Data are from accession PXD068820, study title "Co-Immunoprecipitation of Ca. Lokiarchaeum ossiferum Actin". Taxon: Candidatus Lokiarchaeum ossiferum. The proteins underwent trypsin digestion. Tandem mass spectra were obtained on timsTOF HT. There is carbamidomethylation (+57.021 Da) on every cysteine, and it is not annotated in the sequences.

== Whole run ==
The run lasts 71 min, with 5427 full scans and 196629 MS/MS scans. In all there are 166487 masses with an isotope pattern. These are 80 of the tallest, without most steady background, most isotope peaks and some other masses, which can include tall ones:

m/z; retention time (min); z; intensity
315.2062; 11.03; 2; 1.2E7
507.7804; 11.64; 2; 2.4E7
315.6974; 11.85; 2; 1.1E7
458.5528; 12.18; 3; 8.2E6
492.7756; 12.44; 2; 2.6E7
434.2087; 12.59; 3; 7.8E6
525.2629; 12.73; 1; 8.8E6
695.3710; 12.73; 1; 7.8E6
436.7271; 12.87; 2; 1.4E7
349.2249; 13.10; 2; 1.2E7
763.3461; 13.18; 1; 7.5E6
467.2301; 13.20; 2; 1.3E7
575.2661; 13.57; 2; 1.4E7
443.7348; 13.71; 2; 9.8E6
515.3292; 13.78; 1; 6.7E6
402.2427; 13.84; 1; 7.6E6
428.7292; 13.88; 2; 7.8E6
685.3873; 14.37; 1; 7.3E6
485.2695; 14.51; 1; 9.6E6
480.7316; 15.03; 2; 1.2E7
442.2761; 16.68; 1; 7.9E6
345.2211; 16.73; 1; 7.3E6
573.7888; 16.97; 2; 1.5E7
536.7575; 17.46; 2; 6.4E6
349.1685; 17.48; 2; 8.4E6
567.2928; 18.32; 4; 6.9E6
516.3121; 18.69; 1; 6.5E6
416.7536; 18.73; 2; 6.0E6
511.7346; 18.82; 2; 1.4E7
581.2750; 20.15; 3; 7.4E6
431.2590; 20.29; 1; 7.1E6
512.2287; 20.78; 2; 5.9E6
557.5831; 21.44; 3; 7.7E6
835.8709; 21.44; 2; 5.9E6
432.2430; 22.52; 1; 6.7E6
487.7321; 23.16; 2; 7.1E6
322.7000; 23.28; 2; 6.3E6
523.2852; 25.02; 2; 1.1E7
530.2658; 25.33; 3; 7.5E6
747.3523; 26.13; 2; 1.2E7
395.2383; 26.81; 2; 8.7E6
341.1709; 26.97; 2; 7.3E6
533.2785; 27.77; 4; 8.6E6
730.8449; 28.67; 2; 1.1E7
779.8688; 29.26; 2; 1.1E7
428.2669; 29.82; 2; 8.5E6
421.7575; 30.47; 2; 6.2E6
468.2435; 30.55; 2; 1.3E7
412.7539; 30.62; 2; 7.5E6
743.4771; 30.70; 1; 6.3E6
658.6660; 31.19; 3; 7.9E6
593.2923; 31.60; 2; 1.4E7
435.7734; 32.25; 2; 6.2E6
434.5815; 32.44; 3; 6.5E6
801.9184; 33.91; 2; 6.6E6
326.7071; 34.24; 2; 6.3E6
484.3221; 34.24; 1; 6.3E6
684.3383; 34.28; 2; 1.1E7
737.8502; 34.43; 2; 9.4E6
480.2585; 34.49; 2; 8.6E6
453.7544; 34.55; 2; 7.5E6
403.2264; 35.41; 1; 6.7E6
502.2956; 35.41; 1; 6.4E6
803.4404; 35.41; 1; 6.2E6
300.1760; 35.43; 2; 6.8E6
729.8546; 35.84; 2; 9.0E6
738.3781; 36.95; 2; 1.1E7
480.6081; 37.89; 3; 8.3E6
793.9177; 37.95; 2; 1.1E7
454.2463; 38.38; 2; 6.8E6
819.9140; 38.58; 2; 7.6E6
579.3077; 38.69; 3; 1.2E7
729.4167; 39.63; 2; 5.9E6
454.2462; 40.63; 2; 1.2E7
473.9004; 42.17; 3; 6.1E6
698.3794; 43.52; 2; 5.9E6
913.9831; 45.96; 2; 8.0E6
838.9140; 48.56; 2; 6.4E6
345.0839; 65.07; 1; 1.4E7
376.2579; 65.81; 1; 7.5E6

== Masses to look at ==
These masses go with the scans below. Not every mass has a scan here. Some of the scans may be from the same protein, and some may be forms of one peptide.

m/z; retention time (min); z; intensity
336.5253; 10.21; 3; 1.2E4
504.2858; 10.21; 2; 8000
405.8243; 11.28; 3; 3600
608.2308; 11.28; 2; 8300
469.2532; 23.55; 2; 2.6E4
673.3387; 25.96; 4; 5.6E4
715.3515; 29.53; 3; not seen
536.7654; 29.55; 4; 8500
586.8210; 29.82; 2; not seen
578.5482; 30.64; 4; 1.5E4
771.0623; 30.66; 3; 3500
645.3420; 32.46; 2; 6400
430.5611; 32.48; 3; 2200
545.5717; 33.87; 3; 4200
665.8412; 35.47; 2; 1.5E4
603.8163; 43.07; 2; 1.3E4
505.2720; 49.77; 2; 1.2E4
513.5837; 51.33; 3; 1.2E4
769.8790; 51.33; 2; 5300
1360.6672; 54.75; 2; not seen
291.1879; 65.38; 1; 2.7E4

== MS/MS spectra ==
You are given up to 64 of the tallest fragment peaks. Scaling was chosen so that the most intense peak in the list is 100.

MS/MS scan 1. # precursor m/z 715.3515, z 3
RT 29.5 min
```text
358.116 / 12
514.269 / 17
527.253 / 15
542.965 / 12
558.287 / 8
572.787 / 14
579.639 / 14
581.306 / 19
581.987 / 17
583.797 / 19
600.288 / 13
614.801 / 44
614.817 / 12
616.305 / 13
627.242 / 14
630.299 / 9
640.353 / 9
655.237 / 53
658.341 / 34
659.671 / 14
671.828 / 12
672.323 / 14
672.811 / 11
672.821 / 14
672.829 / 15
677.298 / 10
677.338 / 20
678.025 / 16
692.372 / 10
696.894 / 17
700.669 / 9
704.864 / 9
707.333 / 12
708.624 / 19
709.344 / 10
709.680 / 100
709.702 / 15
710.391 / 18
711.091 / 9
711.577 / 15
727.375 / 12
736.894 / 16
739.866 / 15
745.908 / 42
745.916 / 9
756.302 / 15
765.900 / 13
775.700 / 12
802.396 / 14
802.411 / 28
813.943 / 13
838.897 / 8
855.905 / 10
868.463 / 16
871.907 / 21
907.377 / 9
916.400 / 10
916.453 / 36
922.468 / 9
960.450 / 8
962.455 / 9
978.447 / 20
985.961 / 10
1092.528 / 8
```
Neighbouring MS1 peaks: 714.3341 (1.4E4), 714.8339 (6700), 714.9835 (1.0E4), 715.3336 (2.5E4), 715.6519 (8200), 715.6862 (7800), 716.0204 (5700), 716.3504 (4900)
Peaks accounted for: 514.269 is y5-NH3+, 527.253 is y10++, 583.797 is y11++, 614.801 is b11++, 627.242 is a6+, 640.353 is y12++, 655.237 is b6+, 671.828 is b12++, 672.323 is b12++ iso1, 672.821 is b12++ iso2, 672.829 is b12++ iso2, 696.894 is y13++, 709.344 is parent-H2O+++, 709.680 is parent-NH3+++, 736.894 is y14-NH3++, 802.411 is y8+, 813.943 is y15++, 916.453 is y9+, 960.450 is b9-H2O+, 978.447 is b9+
Peptide call: DGETDHPIILHNSPSGAVER
Est. probability: 90%
Other candidates: nothing close
From: threonine--tRNA ligase (NEF87_001418, A0ABY6HNP2)

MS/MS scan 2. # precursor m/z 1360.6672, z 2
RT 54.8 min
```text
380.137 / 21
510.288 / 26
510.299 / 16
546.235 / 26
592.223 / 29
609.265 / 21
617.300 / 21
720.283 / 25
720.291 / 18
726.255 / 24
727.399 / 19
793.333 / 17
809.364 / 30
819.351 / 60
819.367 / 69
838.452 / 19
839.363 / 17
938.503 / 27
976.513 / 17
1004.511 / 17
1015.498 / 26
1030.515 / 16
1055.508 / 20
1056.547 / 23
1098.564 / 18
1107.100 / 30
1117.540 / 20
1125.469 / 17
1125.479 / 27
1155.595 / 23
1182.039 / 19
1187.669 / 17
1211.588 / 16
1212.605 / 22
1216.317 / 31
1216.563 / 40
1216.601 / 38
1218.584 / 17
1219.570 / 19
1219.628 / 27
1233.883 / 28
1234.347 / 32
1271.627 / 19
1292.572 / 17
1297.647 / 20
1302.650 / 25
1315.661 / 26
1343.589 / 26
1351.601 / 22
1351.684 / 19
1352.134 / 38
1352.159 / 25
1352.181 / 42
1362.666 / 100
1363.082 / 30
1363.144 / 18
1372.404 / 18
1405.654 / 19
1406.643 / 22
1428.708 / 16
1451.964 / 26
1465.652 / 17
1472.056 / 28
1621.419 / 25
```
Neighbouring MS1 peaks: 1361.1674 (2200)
Peaks accounted for: 510.288 is y4+, 720.283 is b6-H2O+, 819.351 is b7-H2O+, 938.503 is y8+, 1212.605 is y22-H2O++, 1292.572 is b12+, 1297.647 is y11-H2O+, 1315.661 is y11+, 1352.134 is parent-NH3++, 1405.654 is b13+
Peptide call: DYTEQTVVNNGAIYVDTPVMYTVK
Est. probability: 60%
Other candidates: other (confidence 40%)
From: threonine--tRNA ligase (NEF87_001418, A0ABY6HNP2), if the peptide is right

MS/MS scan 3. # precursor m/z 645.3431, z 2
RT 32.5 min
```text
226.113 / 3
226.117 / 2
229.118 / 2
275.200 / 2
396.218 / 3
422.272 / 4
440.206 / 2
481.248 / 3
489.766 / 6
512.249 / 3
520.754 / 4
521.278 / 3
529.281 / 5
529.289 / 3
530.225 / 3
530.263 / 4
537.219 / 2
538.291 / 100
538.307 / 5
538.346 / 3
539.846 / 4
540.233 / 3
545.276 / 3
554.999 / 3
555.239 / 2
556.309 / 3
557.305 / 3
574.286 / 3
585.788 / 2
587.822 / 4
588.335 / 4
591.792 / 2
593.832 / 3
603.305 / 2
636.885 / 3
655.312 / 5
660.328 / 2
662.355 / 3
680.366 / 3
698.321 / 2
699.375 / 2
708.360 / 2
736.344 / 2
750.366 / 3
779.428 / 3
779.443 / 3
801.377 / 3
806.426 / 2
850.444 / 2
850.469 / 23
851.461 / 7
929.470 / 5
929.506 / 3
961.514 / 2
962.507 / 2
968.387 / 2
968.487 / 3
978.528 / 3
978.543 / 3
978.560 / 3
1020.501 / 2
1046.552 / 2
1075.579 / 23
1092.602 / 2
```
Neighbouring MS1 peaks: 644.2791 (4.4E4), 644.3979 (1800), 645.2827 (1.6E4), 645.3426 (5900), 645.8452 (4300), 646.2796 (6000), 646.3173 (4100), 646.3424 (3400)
Peaks accounted for: 226.117 is PQ internal, 229.118 is VE internal, 422.272 is y3+, 440.206 is b4+, 481.248 is y8-NH3++, 489.766 is y8++, 529.289 is y9-H2O++, 538.291 is y9++, 587.822 is y10++, 662.355 is y5-H2O+, 680.366 is y5+, 779.428 is y6+, 850.469 is y7+, 961.514 is y8-NH3+, 978.528 is y8+, 1075.579 is y9+
Peptide call: DVPQAVEEFKK
Est. probability: 99%
Other candidates: nothing close
From: threonine--tRNA ligase (NEF87_001418, A0ABY6HNP2)

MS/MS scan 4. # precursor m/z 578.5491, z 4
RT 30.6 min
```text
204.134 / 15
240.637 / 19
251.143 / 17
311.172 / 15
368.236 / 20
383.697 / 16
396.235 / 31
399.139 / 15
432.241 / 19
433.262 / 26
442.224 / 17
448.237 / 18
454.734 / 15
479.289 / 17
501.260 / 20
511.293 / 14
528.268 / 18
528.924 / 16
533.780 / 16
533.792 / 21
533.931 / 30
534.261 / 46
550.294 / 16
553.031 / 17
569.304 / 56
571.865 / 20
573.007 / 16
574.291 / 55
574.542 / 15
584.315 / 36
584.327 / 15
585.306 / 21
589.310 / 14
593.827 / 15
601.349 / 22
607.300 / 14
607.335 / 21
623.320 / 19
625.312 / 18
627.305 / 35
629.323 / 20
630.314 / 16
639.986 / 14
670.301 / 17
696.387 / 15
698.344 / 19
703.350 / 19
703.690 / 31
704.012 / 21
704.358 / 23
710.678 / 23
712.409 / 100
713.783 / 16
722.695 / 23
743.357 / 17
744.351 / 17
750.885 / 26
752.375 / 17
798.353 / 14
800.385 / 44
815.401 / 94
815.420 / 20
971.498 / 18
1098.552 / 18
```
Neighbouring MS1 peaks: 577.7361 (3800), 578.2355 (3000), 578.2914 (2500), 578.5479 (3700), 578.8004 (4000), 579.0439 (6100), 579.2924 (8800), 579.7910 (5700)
Peaks accounted for: 204.134 is y2+, 396.235 is b4+, 432.241 is y4+, 448.237 is b12+++, 533.780 is b10++, 533.931 is y14+++, 534.261 is y14+++ iso1, 569.304 is y5+, 574.291 is parent-NH3++++, 574.542 is parent-NH3++++ iso1, 584.315 is b6+, 623.320 is y11++, 627.305 is b17+++, 703.350 is b19+++, 703.690 is b19+++ iso1, 712.409 is b7+, 743.357 is y13-NH3++, 750.885 is b14++, 800.385 is y14++, 815.401 is b15++, 1098.552 is y10+
Peptide call: RAPATSKPQEFEGTEIHLDGK
Est. probability: 99%
Other candidates: nothing close
From: threonine--tRNA ligase (NEF87_001418, A0ABY6HNP2)

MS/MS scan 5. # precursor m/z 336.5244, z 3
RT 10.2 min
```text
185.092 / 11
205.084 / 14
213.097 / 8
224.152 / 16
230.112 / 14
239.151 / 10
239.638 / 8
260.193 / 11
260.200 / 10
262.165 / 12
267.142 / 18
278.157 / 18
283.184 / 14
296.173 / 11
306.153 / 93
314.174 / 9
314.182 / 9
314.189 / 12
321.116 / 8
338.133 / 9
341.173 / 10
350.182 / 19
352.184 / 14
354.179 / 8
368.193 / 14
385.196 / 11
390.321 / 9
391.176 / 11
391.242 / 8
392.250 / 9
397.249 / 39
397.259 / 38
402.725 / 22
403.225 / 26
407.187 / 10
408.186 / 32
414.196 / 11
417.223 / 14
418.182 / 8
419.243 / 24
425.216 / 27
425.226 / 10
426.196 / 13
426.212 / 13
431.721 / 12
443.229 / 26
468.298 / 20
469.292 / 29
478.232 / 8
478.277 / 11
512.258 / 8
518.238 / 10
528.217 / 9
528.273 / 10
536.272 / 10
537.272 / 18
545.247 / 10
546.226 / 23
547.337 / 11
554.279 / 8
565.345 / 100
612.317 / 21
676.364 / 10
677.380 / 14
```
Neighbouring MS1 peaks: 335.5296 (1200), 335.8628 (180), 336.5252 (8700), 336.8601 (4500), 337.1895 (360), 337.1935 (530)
Peaks accounted for: 260.200 is y2+, 296.173 is b3-H2O+, 314.182 is b3+, 397.259 is y3+, 402.725 is y7-H2O++, 419.243 is PAHI internal, 425.216 is b4-H2O+, 426.196 is b4-NH3+, 443.229 is b4+, 468.298 is y4+, 565.345 is y5+
Peptide call: GKQEPAHIK
Est. probability: 98%
Other candidates: nothing close
From: threonine--tRNA ligase (NEF87_001418, A0ABY6HNP2)

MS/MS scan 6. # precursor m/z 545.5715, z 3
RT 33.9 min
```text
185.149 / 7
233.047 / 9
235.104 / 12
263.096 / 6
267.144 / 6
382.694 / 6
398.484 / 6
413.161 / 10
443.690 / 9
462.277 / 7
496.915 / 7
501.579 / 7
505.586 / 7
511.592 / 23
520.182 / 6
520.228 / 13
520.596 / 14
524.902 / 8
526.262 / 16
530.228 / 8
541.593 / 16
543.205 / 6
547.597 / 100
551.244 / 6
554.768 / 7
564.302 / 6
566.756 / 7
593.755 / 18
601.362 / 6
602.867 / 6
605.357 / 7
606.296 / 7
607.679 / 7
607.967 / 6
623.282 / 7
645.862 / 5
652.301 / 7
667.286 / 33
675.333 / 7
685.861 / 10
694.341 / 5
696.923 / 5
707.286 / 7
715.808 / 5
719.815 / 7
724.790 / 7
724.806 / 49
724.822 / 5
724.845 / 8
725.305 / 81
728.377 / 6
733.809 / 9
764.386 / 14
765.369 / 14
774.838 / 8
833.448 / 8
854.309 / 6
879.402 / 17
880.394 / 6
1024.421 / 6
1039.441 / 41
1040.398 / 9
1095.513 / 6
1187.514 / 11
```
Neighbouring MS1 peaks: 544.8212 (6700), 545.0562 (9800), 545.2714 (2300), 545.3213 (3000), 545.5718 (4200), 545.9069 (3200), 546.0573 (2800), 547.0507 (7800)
Peaks accounted for: 382.694 is y7++, 520.228 is y9++, 593.755 is y10++, 667.286 is y11++, 715.808 is y12-H2O++, 724.806 is y12++, 725.305 is y12++ iso1, 764.386 is y7+, 879.402 is y8+, 1039.441 is y9+
Peptide call: SVDFFCDSSEEGKK
Est. probability: 90%
Other candidates: nothing close
From: threonine--tRNA ligase (NEF87_001418, A0ABY6HNP2)

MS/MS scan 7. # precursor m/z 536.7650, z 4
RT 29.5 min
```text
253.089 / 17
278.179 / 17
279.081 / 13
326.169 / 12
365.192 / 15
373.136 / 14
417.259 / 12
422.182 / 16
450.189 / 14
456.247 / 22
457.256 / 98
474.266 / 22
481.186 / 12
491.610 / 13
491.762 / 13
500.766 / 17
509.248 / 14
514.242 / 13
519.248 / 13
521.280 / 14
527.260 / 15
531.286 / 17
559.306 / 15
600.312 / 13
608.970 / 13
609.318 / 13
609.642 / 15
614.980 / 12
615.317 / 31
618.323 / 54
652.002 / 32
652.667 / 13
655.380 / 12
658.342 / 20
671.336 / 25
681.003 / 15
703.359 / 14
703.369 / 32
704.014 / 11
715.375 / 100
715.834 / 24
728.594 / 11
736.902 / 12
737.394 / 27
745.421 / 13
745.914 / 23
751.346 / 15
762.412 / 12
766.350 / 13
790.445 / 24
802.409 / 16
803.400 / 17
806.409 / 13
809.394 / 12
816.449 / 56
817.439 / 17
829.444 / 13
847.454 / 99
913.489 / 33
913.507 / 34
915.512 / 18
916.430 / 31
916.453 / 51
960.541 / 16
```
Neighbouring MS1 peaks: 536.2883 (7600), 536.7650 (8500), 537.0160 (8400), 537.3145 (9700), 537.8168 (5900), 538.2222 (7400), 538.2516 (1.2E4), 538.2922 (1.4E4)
Same neutral mass as scan 1, in a different charge state and at about the same time. Recurring here: scan 1's y8+, y9+ and y10++.
Peaks accounted for: 365.192 is LHN internal, 474.266 is y4+, 527.260 is y10++, 531.286 is y5+, 600.312 is y6-H2O+, 618.323 is y6+, 715.375 is y7+, 736.902 is y14-NH3++, 745.421 is y14++, 802.409 is y8+, 916.453 is y9+
Peptide call: DGETDHPIILHNSPSGAVER
Est. probability: 90%
Other candidates: nothing close
From: threonine--tRNA ligase (NEF87_001418, A0ABY6HNP2)

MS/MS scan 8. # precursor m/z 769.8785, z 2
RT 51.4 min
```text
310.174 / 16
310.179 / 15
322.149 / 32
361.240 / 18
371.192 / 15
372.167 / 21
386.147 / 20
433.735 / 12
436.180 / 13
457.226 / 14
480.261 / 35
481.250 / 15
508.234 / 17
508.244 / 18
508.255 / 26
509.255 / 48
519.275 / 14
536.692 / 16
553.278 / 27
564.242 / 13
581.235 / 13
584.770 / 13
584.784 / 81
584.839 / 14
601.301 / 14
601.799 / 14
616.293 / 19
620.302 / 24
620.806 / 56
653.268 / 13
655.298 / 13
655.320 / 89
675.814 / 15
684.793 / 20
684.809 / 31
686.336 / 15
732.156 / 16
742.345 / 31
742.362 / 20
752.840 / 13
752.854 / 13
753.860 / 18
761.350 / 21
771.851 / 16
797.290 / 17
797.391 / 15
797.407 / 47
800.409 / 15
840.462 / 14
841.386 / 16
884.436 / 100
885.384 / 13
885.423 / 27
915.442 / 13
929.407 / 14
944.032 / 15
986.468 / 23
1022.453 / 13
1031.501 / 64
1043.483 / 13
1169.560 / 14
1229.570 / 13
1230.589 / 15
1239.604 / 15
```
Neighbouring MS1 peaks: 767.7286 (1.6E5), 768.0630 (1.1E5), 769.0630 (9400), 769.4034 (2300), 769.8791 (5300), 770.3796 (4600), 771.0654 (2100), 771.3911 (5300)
Peaks accounted for: 310.174 is y2+, 371.192 is b4+, 372.167 is HFS internal, 508.255 is b5+, 553.278 is y4+, 584.784 is y9++, 620.302 is y10++, 655.320 is b6+, 675.814 is y11-H2O++, 684.809 is y11++, 742.345 is b7+, 761.350 is parent-NH3++, 797.391 is y6+, 884.436 is y7+, 986.468 is b9+, 1031.501 is y8+, 1043.483 is b10+, 1229.570 is b11+, 1239.604 is y10+
Peptide call: GLEAHFSPFGWYK
Est. probability: 99%
Other candidates: nothing close
From: threonine--tRNA ligase (NEF87_001418, A0ABY6HNP2)

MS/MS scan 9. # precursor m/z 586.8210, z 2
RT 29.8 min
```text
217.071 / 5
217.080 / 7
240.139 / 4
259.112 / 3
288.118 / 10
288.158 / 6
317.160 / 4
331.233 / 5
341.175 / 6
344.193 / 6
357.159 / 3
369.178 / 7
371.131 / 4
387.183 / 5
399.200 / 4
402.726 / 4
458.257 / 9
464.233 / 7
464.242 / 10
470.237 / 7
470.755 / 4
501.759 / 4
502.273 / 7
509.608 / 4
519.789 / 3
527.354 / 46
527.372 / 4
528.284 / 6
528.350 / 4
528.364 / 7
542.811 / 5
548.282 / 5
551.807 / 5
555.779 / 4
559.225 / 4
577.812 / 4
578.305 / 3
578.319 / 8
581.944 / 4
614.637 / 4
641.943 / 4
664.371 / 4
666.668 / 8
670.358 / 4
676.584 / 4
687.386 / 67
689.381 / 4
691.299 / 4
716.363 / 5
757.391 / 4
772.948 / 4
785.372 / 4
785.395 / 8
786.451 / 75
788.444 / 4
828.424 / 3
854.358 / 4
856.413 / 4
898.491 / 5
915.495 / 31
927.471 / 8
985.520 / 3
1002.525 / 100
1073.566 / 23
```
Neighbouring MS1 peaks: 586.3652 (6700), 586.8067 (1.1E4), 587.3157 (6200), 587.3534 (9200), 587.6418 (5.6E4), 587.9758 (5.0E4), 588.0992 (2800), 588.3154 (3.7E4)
Peaks accounted for: 217.080 is SE internal, 240.139 is b3-H2O+, 288.118 is ASE internal, 331.233 is y3+, 344.193 is y6++, 357.159 is VCP internal, 369.178 is b4-H2O+, 387.183 is b4+, 458.257 is y8++, 501.759 is y9++, 527.354 is y5+, 528.284 is y10-H2O++, 577.812 is parent-H2O++, 578.305 is parent-NH3++, 670.358 is y6-NH3+, 687.386 is y6+, 786.451 is y7+, 915.495 is y8+, 985.520 is y9-NH3+, 1002.525 is y9+, 1073.566 is y10+
Peptide call: VASEVCPVIAK
Est. probability: 99%
Other candidates: nothing close
From: threonine--tRNA ligase (NEF87_001418, A0ABY6HNP2)

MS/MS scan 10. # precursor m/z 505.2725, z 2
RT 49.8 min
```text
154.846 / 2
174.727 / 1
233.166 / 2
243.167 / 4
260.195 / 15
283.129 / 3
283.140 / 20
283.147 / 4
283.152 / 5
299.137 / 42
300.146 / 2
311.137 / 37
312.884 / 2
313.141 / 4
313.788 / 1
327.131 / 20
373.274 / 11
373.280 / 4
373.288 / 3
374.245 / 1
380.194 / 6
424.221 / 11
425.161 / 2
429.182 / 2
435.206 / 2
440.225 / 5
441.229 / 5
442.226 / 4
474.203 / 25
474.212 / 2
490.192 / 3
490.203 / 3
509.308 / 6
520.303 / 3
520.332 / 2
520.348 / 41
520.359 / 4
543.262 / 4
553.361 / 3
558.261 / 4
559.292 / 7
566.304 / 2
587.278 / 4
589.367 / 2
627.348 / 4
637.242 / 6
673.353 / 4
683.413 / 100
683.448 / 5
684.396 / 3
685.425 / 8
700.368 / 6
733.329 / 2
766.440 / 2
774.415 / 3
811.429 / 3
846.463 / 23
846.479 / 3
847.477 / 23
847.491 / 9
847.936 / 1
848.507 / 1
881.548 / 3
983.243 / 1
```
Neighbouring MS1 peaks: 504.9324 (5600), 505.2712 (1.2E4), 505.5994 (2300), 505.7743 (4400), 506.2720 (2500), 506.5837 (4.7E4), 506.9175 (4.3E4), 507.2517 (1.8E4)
Peaks accounted for: 243.167 is y2-NH3+, 260.195 is y2+, 299.137 is a2+, 311.137 is YF internal, 327.131 is b2+, 373.280 is y3+, 374.245 is FIL internal, 424.221 is YFI internal, 474.203 is YYF internal, 490.203 is b3+, 520.348 is y4+, 683.413 is y5+, 846.479 is y6+
Peptide call: YYYFILK
Est. probability: 98%
Other candidates: nothing close
From: threonine--tRNA ligase (NEF87_001418, A0ABY6HNP2)

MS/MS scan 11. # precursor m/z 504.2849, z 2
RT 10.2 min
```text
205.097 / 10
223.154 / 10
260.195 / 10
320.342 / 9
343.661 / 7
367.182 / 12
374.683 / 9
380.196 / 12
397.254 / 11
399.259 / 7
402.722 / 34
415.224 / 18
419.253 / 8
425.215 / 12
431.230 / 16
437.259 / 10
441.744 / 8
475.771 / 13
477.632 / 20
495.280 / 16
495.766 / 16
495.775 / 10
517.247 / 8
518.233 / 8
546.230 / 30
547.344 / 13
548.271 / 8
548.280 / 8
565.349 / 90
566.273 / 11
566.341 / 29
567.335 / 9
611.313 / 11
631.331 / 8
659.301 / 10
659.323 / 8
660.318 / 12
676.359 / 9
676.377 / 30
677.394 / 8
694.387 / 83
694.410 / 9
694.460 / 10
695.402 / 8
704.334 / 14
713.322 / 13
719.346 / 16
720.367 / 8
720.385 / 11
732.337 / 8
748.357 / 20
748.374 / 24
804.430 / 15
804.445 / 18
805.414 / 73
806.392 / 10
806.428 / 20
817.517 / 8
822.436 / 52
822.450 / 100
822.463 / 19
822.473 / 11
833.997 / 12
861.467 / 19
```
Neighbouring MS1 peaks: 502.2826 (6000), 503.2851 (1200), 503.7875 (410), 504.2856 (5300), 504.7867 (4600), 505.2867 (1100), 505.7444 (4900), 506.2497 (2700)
The same neutral mass as scan 5, at another charge and at about the same time. Recurring here: scan 5's y2+, y3+ and y5+.
Peaks accounted for: 260.195 is y2+, 397.254 is y3+, 402.722 is y7-H2O++, 425.215 is b4-H2O+, 431.230 is b8++, 475.771 is y8++, 495.280 is parent-H2O++, 495.775 is parent-NH3++, 565.349 is y5+, 611.313 is b6+, 676.377 is y6-H2O+, 694.387 is y6+, 748.374 is b7+, 804.430 is y7-H2O+, 805.414 is y7-NH3+, 822.450 is y7+, 861.467 is b8+
Peptide call: GKQEPAHIK
Est. probability: 99%
Other candidates: nothing close
From: threonine--tRNA ligase (NEF87_001418, A0ABY6HNP2)

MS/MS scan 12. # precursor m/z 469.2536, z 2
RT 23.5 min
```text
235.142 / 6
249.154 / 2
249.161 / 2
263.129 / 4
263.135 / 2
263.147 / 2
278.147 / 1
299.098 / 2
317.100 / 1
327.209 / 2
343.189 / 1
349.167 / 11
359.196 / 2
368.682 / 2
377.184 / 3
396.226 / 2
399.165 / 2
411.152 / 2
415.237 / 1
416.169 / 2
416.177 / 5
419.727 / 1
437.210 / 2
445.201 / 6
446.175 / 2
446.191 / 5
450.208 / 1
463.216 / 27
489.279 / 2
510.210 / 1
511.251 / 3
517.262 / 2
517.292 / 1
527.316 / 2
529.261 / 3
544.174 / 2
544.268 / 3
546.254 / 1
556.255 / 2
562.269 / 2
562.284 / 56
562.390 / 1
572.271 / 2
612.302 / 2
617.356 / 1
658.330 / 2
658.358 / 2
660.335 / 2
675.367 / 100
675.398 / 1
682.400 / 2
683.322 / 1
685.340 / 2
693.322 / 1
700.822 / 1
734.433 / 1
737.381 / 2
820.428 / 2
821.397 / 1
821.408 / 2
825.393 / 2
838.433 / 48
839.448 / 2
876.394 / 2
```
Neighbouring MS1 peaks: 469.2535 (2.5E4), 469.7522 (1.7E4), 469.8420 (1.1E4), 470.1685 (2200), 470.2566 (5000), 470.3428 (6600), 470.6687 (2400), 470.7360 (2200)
Peaks accounted for: 235.142 is a2+, 263.135 is b2+, 349.167 is y3+, 416.177 is VNSD internal, 445.201 is y4-H2O+, 446.191 is y4-NH3+, 463.216 is y4+, 544.268 is y5-H2O+, 562.284 is y5+, 658.358 is b6-H2O+, 675.367 is y6+, 820.428 is y7-H2O+, 821.408 is y7-NH3+, 838.433 is y7+
Peptide call: VYIVNSDK
Est. probability: 99%
Other candidates: nothing close
From: threonine--tRNA ligase (NEF87_001418, A0ABY6HNP2)

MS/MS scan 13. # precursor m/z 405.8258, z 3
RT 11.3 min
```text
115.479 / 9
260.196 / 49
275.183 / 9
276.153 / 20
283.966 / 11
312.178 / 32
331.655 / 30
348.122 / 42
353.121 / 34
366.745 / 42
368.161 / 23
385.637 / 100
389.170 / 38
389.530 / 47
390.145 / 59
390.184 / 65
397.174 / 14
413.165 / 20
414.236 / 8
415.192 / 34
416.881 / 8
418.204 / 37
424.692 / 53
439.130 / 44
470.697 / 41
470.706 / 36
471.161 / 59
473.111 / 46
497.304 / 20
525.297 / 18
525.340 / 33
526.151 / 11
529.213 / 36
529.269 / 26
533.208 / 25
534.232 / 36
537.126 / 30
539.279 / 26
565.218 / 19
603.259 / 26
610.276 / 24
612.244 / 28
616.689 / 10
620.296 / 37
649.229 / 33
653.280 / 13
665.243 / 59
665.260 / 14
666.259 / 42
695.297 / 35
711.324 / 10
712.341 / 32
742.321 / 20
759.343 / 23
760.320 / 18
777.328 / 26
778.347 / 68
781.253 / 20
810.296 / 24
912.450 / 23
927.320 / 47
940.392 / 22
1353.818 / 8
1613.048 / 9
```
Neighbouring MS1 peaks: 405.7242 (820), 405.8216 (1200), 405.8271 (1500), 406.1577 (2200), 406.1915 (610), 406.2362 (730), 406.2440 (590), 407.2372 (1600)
Peaks accounted for: 276.153 is y2+, 331.655 is y5++, 389.170 is y6++, 439.130 is b3+, 470.706 is y7++, 529.269 is y4-H2O+, 760.320 is y6-NH3+, 777.328 is y6+, 940.392 is y7+
Peptide call: CDYDDRDEK
Est. probability: 90%
Other candidates: nothing close
From: threonine--tRNA ligase (NEF87_001418, A0ABY6HNP2)

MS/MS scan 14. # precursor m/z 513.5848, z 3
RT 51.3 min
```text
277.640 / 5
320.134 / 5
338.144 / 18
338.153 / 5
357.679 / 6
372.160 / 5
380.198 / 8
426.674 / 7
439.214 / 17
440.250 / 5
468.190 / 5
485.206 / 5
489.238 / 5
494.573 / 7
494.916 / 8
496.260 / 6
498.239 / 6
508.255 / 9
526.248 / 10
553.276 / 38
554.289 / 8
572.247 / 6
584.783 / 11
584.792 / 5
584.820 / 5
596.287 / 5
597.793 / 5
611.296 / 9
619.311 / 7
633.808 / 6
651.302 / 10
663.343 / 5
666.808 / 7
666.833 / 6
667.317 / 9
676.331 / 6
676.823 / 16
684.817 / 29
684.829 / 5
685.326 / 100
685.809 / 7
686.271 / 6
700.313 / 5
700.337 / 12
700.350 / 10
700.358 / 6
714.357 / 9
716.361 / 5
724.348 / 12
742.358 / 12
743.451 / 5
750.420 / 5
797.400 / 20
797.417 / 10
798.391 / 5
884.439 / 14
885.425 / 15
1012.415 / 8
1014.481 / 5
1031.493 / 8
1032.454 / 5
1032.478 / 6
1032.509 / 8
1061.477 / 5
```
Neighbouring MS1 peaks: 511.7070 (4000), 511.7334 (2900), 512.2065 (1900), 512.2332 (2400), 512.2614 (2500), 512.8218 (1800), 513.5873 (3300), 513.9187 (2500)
The same neutral mass as scan 8, in a different charge state and at about the same time. The peaks in common include that scan's b5+, b7+, y4+, y6+, y7+, y8+, y9++ and y11++.
Peaks accounted for: 338.144 is EAH internal, 496.260 is y3+, 508.255 is b5+, 553.276 is y4+, 584.783 is y9++, 611.296 is y10-H2O++, 684.817 is y11++, 700.350 is y5+, 714.357 is a7+, 724.348 is b7-H2O+, 742.358 is b7+, 797.400 is y6+, 884.439 is y7+, 1014.481 is y8-NH3+, 1031.493 is y8+
Peptide call: GLEAHFSPFGWYK
Est. probability: 99%
Other candidates: nothing close
From: threonine--tRNA ligase (NEF87_001418, A0ABY6HNP2)

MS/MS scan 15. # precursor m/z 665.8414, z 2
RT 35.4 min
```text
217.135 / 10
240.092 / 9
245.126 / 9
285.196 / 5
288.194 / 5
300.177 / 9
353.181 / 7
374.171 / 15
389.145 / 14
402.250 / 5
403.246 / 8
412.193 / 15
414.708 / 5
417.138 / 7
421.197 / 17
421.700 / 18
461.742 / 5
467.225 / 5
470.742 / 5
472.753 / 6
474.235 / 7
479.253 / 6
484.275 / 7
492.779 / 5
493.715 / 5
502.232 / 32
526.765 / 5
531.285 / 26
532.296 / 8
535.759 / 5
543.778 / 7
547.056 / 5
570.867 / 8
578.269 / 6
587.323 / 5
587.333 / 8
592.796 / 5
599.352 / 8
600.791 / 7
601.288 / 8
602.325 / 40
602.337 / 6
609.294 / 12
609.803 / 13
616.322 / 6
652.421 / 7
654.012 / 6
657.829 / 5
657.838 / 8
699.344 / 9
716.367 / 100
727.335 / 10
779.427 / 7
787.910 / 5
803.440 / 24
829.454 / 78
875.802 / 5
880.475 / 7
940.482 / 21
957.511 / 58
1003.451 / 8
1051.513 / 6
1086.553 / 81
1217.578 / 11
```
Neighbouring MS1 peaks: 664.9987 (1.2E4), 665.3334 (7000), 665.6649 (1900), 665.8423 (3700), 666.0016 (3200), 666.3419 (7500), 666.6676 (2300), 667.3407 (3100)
Peaks accounted for: 217.135 is a2+, 374.171 is b3+, 389.145 is MEQ internal, 402.250 is y3+, 470.742 is y8-NH3++, 474.235 is a4+, 479.253 is y8++, 502.232 is b4+, 531.285 is y4+, 543.778 is y9++, 600.791 is y10-NH3++, 601.288 is y10-NH3++ iso1, 602.325 is y5+, 609.294 is y10++, 699.344 is y6-NH3+, 716.367 is y6+, 829.454 is y7+, 940.482 is y8-NH3+, 957.511 is y8+, 1086.553 is y9+, 1217.578 is y10+
Peptide call: IMEQLNAENIR
Est. probability: 99%
Other candidates: nothing close
From: threonine--tRNA ligase (NEF87_001418, A0ABY6HNP2)

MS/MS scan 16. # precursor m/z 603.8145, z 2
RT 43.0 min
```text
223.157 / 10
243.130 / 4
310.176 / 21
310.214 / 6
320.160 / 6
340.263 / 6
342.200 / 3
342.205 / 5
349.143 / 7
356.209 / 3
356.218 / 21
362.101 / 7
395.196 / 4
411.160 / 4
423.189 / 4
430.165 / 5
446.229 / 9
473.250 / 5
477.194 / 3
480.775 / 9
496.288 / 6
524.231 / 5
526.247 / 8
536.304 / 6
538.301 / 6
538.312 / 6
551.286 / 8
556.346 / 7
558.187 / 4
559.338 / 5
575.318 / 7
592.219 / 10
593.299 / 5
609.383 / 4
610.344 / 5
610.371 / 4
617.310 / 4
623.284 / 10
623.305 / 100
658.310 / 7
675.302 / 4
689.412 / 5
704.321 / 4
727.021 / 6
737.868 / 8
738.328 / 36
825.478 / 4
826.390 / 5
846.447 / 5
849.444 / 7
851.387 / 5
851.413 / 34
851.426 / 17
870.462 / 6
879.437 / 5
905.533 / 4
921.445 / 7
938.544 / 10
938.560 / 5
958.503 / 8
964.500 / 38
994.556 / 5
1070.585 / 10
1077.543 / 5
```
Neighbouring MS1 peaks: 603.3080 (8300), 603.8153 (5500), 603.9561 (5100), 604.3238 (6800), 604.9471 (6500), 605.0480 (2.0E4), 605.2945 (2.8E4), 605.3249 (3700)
Peaks accounted for: 243.130 is b2+, 310.176 is y2+, 342.200 is ILD internal, 356.218 is b3+, 477.194 is PSEY internal, 526.247 is y4+, 623.305 is y5+, 738.328 is y6+, 851.413 is y7+, 879.437 is b8-H2O+, 964.500 is y8+
Peptide call: ELILDPSEYK
Est. probability: 99%
Other candidates: nothing close
From: threonine--tRNA ligase (NEF87_001418, A0ABY6HNP2)

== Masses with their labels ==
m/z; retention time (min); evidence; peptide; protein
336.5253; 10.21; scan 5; GKQEPAHIK; threonine--tRNA ligase (A0ABY6HNP2)
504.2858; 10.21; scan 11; GKQEPAHIK; threonine--tRNA ligase (A0ABY6HNP2)
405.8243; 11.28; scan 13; CDYDDRDEK; threonine--tRNA ligase (A0ABY6HNP2)
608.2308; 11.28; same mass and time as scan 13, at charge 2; CDYDDRDEK; threonine--tRNA ligase (A0ABY6HNP2)
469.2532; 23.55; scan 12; VYIVNSDK; threonine--tRNA ligase (A0ABY6HNP2)
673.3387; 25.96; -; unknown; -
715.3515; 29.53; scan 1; DGETDHPIILHNSPSGAVER; threonine--tRNA ligase (A0ABY6HNP2)
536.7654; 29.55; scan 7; DGETDHPIILHNSPSGAVER; threonine--tRNA ligase (A0ABY6HNP2)
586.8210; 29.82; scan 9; VASEVCPVIAK; threonine--tRNA ligase (A0ABY6HNP2)
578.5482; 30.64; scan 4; RAPATSKPQEFEGTEIHLDGK; threonine--tRNA ligase (A0ABY6HNP2)
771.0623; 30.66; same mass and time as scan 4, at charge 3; RAPATSKPQEFEGTEIHLDGK; threonine--tRNA ligase (A0ABY6HNP2)
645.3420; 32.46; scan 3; DVPQAVEEFKK; threonine--tRNA ligase (A0ABY6HNP2)
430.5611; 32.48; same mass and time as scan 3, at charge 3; DVPQAVEEFKK; threonine--tRNA ligase (A0ABY6HNP2)
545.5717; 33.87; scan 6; SVDFFCDSSEEGKK; threonine--tRNA ligase (A0ABY6HNP2)
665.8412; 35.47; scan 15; IMEQLNAENIR; threonine--tRNA ligase (A0ABY6HNP2)
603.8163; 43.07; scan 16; ELILDPSEYK; threonine--tRNA ligase (A0ABY6HNP2)
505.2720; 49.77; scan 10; YYYFILK; threonine--tRNA ligase (A0ABY6HNP2)
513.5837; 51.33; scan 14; GLEAHFSPFGWYK; threonine--tRNA ligase (A0ABY6HNP2)
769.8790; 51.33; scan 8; GLEAHFSPFGWYK; threonine--tRNA ligase (A0ABY6HNP2)
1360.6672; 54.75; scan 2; DYTEQTVVNNGAIYVDTPVMYTVK (uncertain); threonine--tRNA ligase (A0ABY6HNP2), if the peptide is right
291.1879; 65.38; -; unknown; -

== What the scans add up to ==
- Scans 1, 3, 4, 5, 6, 7, 8, 9, 10, 11, 12, 13, 14, 15 and 16: 12 peptides of threonine--tRNA ligase (NEF87_001418, A0ABY6HNP2). These scans cover residues 12-32, 106-115, 136-146, 152-164, 197-218, 245-253, 399-409, 463-469, 516-535 and 580-599 of its 686 residues. Scan 2 may belong here too.